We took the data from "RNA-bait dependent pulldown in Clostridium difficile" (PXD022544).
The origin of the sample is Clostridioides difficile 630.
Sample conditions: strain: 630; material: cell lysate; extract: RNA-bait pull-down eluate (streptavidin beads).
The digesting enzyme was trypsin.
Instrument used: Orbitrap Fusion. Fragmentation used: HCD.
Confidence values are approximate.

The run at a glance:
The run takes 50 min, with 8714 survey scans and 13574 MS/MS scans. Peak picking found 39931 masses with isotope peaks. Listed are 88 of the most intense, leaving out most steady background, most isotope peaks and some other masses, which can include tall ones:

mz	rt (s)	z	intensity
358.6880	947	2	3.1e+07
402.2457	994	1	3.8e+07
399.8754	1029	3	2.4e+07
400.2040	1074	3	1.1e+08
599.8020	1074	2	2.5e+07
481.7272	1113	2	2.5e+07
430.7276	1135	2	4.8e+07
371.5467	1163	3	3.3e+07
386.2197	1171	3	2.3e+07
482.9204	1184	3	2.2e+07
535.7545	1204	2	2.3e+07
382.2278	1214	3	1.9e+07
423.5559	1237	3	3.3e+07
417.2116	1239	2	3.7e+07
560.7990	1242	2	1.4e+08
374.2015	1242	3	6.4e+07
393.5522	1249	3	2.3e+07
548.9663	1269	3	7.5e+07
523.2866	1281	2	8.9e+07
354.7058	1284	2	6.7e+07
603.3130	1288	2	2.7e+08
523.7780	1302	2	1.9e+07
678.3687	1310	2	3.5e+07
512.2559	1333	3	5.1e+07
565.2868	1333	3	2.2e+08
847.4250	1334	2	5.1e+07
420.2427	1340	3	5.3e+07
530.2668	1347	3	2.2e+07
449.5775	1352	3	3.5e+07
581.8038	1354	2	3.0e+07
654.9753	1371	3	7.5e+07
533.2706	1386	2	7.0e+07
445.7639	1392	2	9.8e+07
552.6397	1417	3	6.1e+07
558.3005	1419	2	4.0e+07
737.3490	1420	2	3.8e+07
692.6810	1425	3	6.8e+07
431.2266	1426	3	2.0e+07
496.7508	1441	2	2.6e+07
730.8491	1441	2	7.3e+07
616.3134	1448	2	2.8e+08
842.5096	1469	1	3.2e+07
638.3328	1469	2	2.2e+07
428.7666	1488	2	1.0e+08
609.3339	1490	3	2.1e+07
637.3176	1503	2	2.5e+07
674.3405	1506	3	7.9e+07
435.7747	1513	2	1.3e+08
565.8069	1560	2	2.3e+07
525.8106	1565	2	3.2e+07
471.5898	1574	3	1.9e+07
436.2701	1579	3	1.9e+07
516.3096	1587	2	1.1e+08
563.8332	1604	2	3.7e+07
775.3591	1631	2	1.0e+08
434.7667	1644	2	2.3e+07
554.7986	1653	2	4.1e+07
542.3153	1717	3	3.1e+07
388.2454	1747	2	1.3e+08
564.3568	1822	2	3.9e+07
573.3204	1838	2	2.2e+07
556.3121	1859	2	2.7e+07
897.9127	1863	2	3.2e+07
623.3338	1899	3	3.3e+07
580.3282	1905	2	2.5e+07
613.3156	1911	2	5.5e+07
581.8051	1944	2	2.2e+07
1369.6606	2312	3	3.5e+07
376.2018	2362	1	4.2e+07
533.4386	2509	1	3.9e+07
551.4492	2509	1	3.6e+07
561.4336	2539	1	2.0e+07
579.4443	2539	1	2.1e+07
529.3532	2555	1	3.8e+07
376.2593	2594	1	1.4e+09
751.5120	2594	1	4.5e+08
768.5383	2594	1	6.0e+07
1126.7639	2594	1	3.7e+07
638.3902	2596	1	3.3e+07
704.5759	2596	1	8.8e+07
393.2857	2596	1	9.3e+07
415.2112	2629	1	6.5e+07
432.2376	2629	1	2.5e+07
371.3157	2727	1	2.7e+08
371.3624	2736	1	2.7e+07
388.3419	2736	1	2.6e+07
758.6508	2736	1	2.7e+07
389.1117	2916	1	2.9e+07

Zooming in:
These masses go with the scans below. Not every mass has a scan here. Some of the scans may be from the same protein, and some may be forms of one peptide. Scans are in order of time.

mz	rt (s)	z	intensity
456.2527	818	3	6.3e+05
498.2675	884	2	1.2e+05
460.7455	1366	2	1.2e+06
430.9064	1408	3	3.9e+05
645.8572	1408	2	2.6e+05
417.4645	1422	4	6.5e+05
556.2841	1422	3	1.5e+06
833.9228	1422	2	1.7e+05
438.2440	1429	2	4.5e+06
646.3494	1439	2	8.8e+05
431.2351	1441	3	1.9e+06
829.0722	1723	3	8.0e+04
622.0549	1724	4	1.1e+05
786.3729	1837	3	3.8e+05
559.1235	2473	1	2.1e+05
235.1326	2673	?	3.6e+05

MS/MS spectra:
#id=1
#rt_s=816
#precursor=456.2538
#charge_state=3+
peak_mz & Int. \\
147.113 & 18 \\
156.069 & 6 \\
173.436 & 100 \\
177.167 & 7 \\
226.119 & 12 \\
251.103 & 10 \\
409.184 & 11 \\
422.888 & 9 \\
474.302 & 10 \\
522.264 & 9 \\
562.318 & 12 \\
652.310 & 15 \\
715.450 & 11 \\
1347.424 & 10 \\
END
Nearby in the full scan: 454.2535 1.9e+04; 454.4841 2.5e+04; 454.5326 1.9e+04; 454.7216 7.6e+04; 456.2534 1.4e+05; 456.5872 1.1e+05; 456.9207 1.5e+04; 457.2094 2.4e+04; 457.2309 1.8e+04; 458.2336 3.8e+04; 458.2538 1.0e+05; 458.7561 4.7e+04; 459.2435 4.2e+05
Interpretation: DKAEAHIQAGAKK
Match confidence: probable
Source protein: Glyceraldehyde-3-phosphate dehydrogenase (gapA, Q181T9)
Fragment assignments:
y1 147.113
b2-H2O 226.119
int(AEAH) 409.184
y5 474.302
y11²⁺ 562.318
b6 652.310
y7 715.450

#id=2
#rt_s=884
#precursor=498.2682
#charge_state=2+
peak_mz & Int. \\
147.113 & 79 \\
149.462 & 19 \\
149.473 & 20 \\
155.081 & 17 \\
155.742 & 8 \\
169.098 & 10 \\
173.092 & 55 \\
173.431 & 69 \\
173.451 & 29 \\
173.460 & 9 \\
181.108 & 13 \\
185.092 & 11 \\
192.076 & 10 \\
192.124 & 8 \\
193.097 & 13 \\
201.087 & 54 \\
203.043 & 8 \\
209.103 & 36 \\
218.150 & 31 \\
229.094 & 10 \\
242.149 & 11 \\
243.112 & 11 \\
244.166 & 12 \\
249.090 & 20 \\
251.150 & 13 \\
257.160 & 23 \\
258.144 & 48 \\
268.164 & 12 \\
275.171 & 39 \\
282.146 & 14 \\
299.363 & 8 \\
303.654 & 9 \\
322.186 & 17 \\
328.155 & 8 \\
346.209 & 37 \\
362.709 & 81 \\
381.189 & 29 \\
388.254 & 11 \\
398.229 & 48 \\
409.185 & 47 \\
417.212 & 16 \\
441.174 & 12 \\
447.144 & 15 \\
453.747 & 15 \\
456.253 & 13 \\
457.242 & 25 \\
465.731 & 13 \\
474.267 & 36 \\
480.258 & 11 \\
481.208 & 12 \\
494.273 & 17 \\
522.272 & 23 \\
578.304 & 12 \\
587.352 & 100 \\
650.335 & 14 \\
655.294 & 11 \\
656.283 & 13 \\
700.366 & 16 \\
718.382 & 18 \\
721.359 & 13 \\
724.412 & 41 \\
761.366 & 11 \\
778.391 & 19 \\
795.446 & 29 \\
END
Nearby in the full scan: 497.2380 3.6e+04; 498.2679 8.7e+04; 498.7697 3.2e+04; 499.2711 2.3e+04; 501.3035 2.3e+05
Interpretation: AEAHIQAGAK
Match confidence: secure
Source protein: Glyceraldehyde-3-phosphate dehydrogenase (gapA, Q181T9)
Fragment assignments:
y1 147.113
a2 173.092
int(AH-CO) 181.108
b2 201.087
int(AH) 209.103
y2 218.150
int(IQ) 242.149
int(HI) 251.150
y3-H2O 257.160
y3-NH3 258.144
y3 275.171
int(AHI) 322.186
y4 346.209
y7²⁺ 362.709
b8-NH3²⁺ 381.189
y8²⁺ 398.229
b4 409.185
y9-H2O²⁺ 453.747
y5-NH3 457.242
y5 474.267
a5 494.273
b5 522.272
y6 587.352
b6 650.335
b7 721.359
y7 724.412
b8-NH3 761.366
b8 778.391
y8 795.446

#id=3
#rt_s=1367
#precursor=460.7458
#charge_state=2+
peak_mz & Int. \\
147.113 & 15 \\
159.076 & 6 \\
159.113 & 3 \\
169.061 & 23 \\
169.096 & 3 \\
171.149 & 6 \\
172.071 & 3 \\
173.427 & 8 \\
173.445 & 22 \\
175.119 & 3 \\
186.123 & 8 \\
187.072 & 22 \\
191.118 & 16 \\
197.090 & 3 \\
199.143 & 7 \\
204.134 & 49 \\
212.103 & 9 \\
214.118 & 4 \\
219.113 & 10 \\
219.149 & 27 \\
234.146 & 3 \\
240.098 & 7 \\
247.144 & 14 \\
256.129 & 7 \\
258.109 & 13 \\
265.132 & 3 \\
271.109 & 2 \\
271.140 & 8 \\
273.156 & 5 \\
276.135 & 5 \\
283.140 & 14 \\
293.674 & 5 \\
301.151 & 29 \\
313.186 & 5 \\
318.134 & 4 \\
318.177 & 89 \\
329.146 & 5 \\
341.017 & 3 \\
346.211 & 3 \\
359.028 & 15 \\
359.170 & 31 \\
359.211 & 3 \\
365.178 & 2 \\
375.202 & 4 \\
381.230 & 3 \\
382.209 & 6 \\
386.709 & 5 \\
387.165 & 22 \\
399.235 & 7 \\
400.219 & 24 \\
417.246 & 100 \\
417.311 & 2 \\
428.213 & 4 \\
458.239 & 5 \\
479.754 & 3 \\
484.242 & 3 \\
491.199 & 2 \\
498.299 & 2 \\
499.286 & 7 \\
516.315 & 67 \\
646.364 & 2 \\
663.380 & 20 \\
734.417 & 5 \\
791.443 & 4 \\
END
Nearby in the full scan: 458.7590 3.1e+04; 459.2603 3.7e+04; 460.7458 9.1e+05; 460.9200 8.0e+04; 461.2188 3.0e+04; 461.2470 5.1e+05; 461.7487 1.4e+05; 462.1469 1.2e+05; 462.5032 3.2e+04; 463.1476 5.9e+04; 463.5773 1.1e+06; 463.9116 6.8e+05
Interpretation: EGAFVVNGK
Match confidence: secure
Source protein: Glyceraldehyde-3-phosphate dehydrogenase (gapA, Q181T9)
Fragment assignments:
y1 147.113
a2 159.076
b2-H2O 169.061
int(VV-CO) 171.149
int(NG) 172.071
y2-H2O 186.123
b2 187.072
int(AF-CO) 191.118
int(VV) 199.143
y2 204.134
int(VN) 214.118
int(AF) 219.113
int(FV-CO) 219.149
b3-H2O 240.098
int(FV) 247.144
b3 258.109
int(VNG) 271.140
int(GAF) 276.135
y3-NH3 301.151
int(VVN) 313.186
y3 318.177
int(FVV) 346.211
int(GAFV) 375.202
b4-H2O 387.165
y4-H2O 399.235
y4-NH3 400.219
y4 417.246
y5-NH3 499.286
y5 516.315
y6 663.380
y7 734.417
y8 791.443

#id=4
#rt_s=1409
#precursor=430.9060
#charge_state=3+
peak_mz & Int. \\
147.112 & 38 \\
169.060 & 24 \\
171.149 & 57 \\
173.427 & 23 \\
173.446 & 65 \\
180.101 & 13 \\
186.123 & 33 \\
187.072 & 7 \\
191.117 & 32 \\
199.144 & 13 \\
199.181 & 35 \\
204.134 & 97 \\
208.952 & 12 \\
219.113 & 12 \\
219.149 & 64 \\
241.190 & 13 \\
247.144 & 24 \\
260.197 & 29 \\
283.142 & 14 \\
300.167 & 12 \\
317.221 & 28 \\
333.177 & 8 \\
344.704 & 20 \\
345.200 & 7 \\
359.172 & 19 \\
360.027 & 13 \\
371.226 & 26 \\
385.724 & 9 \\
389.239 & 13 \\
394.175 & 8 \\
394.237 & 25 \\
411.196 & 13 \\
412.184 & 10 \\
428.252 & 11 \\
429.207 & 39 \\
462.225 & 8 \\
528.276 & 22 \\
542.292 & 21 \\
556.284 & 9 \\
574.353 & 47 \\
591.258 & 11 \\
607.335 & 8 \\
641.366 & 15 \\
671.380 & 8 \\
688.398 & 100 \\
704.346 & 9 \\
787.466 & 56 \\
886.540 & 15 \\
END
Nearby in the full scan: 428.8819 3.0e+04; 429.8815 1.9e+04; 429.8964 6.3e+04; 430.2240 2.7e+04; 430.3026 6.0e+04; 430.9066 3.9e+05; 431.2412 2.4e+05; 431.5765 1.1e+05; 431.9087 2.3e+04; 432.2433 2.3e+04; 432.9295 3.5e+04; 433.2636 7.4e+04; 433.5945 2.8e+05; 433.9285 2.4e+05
Against scan 3, this peptide measures about 370.22 Da heavier. Recurring here: scan 3's b2 and y1. Moved by the same mass: scan 3's y2 to 574.353 (y5 here), y3 to 688.398 (y6 here), y4 to 787.466 (y7 here), y5 to 886.540 (y8 here).
Interpretation: EGAFVVNGKEIK
Match confidence: secure
Source protein: Glyceraldehyde-3-phosphate dehydrogenase (gapA, Q181T9)
Fragment assignments:
y1 147.112
b2-H2O 169.060
b2 187.072
y2 260.197
int(NGK) 300.167
y6²⁺ 344.704
y3-H2O 371.226
y7-NH3²⁺ 385.724
y3 389.239
y7²⁺ 394.237
int(GKEI) 428.252
int(NGKE) 429.207
y5 574.353
y6 688.398
y7 787.466
y8 886.540

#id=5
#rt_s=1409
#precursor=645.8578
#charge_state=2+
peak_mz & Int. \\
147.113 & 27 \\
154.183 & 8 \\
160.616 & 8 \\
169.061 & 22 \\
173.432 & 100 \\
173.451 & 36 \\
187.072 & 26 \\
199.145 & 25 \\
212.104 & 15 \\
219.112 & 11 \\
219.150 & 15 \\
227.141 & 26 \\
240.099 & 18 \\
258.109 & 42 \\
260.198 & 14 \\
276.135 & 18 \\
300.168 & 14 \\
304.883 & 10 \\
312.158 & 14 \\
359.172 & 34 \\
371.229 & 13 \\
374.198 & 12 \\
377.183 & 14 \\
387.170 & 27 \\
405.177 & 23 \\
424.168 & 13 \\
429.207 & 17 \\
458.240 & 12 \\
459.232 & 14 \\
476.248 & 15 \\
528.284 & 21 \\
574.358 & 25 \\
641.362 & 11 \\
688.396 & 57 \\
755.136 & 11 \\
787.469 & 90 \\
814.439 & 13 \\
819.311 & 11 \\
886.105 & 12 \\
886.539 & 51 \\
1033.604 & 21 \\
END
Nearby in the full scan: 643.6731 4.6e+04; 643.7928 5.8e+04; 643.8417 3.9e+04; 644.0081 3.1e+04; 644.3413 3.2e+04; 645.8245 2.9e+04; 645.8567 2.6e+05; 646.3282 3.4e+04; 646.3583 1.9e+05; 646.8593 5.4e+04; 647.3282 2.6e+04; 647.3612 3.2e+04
Same neutral mass as scan 4, at another charge and at about the same time. Shared peaks include scan 4's b2, y1, y2, y5, y6, y7 and y8.
Interpretation: EGAFVVNGKEIK
Match confidence: secure
Source protein: Glyceraldehyde-3-phosphate dehydrogenase (gapA, Q181T9)
Fragment assignments:
y1 147.113
b2-H2O 169.061
b2 187.072
int(VV) 199.145
int(AF) 219.112
b3-H2O 240.099
b3 258.109
y2 260.198
int(GAF) 276.135
int(NGK) 300.168
y3-H2O 371.229
a4 377.183
b4-H2O 387.170
b4 405.177
y5 574.358
y6 688.396
y7 787.469
y8 886.539
y9 1033.604

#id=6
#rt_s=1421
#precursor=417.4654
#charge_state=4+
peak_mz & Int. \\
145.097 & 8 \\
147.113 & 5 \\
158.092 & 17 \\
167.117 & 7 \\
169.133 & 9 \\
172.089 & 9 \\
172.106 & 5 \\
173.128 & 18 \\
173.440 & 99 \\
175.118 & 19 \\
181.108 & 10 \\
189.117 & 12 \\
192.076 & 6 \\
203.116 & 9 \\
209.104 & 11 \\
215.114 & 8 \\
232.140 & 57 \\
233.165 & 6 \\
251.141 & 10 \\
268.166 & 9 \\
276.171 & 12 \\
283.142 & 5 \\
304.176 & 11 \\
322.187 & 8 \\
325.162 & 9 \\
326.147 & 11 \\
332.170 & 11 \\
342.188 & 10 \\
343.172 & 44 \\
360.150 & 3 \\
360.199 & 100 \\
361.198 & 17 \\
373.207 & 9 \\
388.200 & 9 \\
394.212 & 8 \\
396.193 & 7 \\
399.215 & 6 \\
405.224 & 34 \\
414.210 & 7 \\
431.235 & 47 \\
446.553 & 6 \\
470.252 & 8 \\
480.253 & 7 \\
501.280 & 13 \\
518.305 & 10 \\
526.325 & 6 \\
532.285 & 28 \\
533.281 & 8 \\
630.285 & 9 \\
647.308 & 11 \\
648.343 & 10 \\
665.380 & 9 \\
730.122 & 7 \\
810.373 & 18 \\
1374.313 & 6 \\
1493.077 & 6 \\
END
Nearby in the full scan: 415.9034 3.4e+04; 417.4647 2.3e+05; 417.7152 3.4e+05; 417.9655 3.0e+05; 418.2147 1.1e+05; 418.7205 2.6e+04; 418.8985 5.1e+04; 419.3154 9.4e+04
Interpretation: M(ox)LAHLFKYDTAQGR
Match confidence: secure
Source protein: Glyceraldehyde-3-phosphate dehydrogenase (gapA, Q181T9)
Fragment assignments:
y1-NH3 158.092
y3-NH3²⁺ 172.089
y1 175.118
int(AH-CO) 181.108
int(AH) 209.104
y2-NH3 215.114
y2 232.140
b3-CH4SO 268.166
int(FK) 276.171
int(LAH) 322.187
y3-H2O 342.188
y3-NH3 343.172
y3 360.199
b4-CH4SO 405.224
y4-NH3 414.210
y4 431.235
b5-CH4SO 518.305
y5 532.285
y6-NH3 630.285
y6 647.308
b6-CH4SO 665.380
y7 810.373

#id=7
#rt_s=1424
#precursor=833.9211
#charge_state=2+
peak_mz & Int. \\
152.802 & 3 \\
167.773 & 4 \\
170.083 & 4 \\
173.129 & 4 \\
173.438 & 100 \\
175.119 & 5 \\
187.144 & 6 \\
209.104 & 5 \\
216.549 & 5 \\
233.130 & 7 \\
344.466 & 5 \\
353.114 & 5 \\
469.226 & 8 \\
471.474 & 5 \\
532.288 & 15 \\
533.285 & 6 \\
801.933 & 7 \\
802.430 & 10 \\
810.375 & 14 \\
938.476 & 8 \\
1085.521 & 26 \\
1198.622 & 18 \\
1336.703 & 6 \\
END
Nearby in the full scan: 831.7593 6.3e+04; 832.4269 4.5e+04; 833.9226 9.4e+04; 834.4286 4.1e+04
Same neutral mass as scan 6, in a different charge state and at about the same time. The peaks in common include scan 6's y1, y5 and y7.
Interpretation: M(ox)LAHLFKYDTAQGR
Match confidence: probable
Source protein: Glyceraldehyde-3-phosphate dehydrogenase (gapA, Q181T9)
Fragment assignments:
y1 175.119
a2 233.130
b4 469.226
y5 532.288
y7 810.375
y8 938.476
y9 1085.521
y10 1198.622

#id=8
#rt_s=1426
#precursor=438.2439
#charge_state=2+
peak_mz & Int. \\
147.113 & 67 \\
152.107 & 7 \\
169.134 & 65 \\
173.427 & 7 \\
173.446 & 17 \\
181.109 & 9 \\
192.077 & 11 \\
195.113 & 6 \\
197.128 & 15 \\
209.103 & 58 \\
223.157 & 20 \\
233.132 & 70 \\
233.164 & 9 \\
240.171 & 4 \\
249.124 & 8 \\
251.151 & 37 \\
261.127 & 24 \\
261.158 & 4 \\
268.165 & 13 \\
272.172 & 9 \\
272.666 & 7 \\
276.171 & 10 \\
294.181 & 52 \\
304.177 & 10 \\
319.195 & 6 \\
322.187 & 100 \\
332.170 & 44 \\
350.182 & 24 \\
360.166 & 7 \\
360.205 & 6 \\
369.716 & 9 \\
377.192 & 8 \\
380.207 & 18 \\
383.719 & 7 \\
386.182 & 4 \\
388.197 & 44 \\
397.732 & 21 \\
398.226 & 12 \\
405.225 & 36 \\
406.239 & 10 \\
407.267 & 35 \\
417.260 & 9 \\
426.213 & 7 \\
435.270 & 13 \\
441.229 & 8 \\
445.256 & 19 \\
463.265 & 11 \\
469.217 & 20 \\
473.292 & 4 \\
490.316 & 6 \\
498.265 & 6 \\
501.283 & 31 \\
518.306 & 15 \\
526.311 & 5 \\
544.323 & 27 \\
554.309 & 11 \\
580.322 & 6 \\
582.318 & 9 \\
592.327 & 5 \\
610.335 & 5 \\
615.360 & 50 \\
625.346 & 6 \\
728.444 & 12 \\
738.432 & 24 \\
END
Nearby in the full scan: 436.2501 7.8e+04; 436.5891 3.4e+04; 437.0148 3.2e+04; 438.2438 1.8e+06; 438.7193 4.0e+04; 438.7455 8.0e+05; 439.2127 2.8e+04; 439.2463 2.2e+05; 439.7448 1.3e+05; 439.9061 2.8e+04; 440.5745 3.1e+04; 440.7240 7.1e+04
Interpretation: M(ox)LAHLFK
Match confidence: secure
Source protein: Glyceraldehyde-3-phosphate dehydrogenase (gapA, Q181T9)
Fragment assignments:
y1 147.113
b2-CH4SO 197.128
a2 233.132
b2 261.127
b3-CH4SO 268.165
y4²⁺ 272.666
y2-H2O 276.171
y2 294.181
int(LAH) 322.187
b4-CH4SO 405.225
y3 407.267
int(LAHL) 435.270
a4 441.229
b4 469.217
b5-CH4SO 518.306
y4-H2O 526.311
y4 544.323
y5 615.360
y6 728.444

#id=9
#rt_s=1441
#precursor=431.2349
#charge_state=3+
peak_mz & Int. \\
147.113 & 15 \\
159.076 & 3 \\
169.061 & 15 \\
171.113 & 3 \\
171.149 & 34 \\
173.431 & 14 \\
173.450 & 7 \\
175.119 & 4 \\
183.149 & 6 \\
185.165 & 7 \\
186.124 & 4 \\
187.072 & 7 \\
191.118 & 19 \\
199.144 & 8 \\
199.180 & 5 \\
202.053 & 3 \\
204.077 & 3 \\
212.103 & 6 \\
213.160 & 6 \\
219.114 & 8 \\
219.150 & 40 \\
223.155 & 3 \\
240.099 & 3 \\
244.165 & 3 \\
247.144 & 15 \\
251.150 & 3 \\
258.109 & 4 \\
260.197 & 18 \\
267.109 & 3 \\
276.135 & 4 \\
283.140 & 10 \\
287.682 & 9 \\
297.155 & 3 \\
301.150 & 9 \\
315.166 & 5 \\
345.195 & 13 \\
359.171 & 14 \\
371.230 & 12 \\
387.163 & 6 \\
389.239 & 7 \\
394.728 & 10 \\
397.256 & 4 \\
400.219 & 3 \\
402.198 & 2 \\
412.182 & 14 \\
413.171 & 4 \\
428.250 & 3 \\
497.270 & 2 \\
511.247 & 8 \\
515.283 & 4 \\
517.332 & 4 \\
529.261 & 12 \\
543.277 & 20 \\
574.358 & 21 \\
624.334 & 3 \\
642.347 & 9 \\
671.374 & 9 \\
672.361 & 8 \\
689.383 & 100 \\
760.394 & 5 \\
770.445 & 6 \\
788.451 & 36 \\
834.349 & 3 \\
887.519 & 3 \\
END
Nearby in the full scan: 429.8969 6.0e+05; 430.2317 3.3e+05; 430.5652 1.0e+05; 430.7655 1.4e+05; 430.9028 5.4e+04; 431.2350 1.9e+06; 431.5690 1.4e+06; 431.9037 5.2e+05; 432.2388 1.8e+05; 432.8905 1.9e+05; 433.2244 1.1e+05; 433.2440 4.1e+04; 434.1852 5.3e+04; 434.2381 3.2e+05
Compared with scan 5, this peptide measures about 0.98 Da heavier. The peaks in common include scan 5's b2, b3, y1, y2 and y5. Shifted by that mass: scan 5's y6 to 689.383, y7 to 788.451, y8 to 887.519.
Interpretation: EGAFVVN(deam)GKEIK
Match confidence: secure
Source protein: Glyceraldehyde-3-phosphate dehydrogenase (gapA, Q181T9)
Fragment assignments:
y1 147.113
a2 159.076
b2-H2O 169.061
int(VV-CO) 171.149
int(GK) 186.124
b2 187.072
int(AF-CO) 191.118
int(VV) 199.144
int(AF) 219.114
int(FV-CO) 219.150
b3-H2O 240.099
int(FV) 247.144
b3 258.109
y2 260.197
int(GAF) 276.135
y5²⁺ 287.682
int(GKE-H2O) 297.155
int(N(deam)GK) 301.150
int(GKE) 315.166
y6²⁺ 345.195
y3-H2O 371.230
b4-H2O 387.163
y3 389.239
y7²⁺ 394.728
int(VN(deam)GK) 400.219
int(GKEI) 428.250
y4 517.332
y5 574.358
y6-H2O 671.374
y6-NH3 672.361
y6 689.383
y7-H2O 770.445
y7 788.451
y8 887.519

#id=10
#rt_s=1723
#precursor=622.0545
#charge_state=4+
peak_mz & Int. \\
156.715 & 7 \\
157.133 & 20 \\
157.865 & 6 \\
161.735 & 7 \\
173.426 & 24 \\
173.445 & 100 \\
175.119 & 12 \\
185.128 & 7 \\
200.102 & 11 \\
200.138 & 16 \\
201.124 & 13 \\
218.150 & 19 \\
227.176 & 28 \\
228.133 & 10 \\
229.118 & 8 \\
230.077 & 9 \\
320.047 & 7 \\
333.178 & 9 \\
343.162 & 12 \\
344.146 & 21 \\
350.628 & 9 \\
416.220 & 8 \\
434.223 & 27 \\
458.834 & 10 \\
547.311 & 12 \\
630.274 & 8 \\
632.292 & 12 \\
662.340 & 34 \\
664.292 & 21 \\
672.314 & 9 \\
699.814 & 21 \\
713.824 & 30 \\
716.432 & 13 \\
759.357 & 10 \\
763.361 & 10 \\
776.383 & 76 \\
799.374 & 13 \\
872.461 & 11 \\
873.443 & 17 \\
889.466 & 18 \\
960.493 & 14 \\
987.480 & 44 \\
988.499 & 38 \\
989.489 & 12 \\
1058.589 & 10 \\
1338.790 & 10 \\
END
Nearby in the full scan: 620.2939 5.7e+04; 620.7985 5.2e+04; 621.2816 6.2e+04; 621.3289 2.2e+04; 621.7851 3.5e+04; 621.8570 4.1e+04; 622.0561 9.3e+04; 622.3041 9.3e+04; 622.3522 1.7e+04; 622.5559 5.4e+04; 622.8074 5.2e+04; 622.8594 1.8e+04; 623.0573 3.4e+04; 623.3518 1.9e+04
Interpretation: KM(ox)M(ox)EQQDKFEVVAINDLTDAK
Match confidence: secure
Source protein: Glyceraldehyde-3-phosphate dehydrogenase (gapA, Q181T9)
Fragment assignments:
y2-H2O 200.138
y2-NH3 201.124
y2 218.150
y3 333.178
int(IND) 343.162
y4-H2O 416.220
y4 434.223
y5 547.311
y6 662.340
b10²⁺ 664.292
b11²⁺ 713.824
y7-NH3 759.357
b12²⁺ 763.361
y7 776.383
y8 889.466
y9 960.493

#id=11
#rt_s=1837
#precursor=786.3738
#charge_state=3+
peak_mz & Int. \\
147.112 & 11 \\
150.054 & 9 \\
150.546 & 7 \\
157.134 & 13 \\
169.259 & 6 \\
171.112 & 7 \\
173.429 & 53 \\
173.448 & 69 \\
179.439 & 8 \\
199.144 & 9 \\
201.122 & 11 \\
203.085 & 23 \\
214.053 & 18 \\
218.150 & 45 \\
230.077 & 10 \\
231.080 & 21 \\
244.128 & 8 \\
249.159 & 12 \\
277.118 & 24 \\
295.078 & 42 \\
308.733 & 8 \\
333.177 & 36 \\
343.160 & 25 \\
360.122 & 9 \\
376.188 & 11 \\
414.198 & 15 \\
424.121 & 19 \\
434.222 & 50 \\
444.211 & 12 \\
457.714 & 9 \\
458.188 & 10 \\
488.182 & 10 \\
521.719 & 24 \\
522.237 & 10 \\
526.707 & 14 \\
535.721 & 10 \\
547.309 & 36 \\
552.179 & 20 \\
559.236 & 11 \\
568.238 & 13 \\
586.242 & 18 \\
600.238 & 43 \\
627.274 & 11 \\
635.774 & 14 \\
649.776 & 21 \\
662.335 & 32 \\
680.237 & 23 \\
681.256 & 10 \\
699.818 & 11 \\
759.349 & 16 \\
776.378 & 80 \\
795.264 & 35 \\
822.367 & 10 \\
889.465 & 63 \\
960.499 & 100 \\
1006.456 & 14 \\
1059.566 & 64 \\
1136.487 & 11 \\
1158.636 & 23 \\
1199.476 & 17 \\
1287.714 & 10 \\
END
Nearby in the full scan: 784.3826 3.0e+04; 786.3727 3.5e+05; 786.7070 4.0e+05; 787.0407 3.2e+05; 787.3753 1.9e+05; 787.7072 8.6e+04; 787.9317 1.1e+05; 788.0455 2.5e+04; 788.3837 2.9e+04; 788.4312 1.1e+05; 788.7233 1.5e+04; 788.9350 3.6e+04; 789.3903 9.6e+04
Relative to scan 10, the neutral mass is about 128.09 Da lighter. Recurring here: that scan's y2, y3, y4, y5, y6, y7, y8 and y9. Shifted by that mass, divided by the ion's charge: that scan's b10²⁺ to 600.238 (b9²⁺ here), b11²⁺ to 649.776 (b10²⁺ here).
Interpretation: M(ox)M(ox)EQQDKFEVVAINDLTDAK
Match confidence: secure
Source protein: Glyceraldehyde-3-phosphate dehydrogenase (gapA, Q181T9)
Fragment assignments:
y1 147.112
int(VA) 171.112
int(VV) 199.144
y2-NH3 201.122
y2 218.150
int(ND) 230.077
b2-CH4SO 231.080
int(DK) 244.128
int(FE) 277.118
b2 295.078
y3 333.177
int(IND) 343.160
b3-CH4SO 360.122
int(FEV) 376.188
int(AIND) 414.198
b3 424.121
y4 434.222
int(NDLT) 444.211
b4-CH4SO 488.182
b8-H2O²⁺ 526.707
b8²⁺ 535.721
y5 547.309
b4 552.179
b9²⁺ 600.238
b10²⁺ 649.776
y6 662.335
b5 680.237
y7-NH3 759.349
y7 776.378
b6 795.264
y8 889.465
y9 960.499
y10 1059.566
y11 1158.636
b9 1199.476

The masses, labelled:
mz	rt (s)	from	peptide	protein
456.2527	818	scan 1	DKAEAHIQAGAKK	gapA
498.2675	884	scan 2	AEAHIQAGAK	gapA
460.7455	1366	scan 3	EGAFVVNGK	gapA
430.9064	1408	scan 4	EGAFVVNGKEIK	gapA
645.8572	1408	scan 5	EGAFVVNGKEIK	gapA
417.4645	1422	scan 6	M(ox)LAHLFKYDTAQGR	gapA
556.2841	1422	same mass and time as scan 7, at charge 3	M(ox)LAHLFKYDTAQGR	gapA
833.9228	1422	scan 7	M(ox)LAHLFKYDTAQGR	gapA
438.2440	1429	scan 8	M(ox)LAHLFK	gapA
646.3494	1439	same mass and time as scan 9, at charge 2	EGAFVVN(deam)GKEIK	gapA
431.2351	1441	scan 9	EGAFVVN(deam)GKEIK	gapA
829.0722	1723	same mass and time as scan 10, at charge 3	KM(ox)M(ox)EQQDKFEVVAINDLTDAK	gapA
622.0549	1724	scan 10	KM(ox)M(ox)EQQDKFEVVAINDLTDAK	gapA
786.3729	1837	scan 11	M(ox)M(ox)EQQDKFEVVAINDLTDAK	gapA
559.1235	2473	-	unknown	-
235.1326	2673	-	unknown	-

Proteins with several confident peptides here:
- Scans 1, 2, 3, 4, 5, 6, 7, 8, 9, 10 and 11: 8 peptides of Glyceraldehyde-3-phosphate dehydrogenase (gapA, Q181T9). These scans cover residues 19-53, 62-73 and 104-116 of its 335 residues.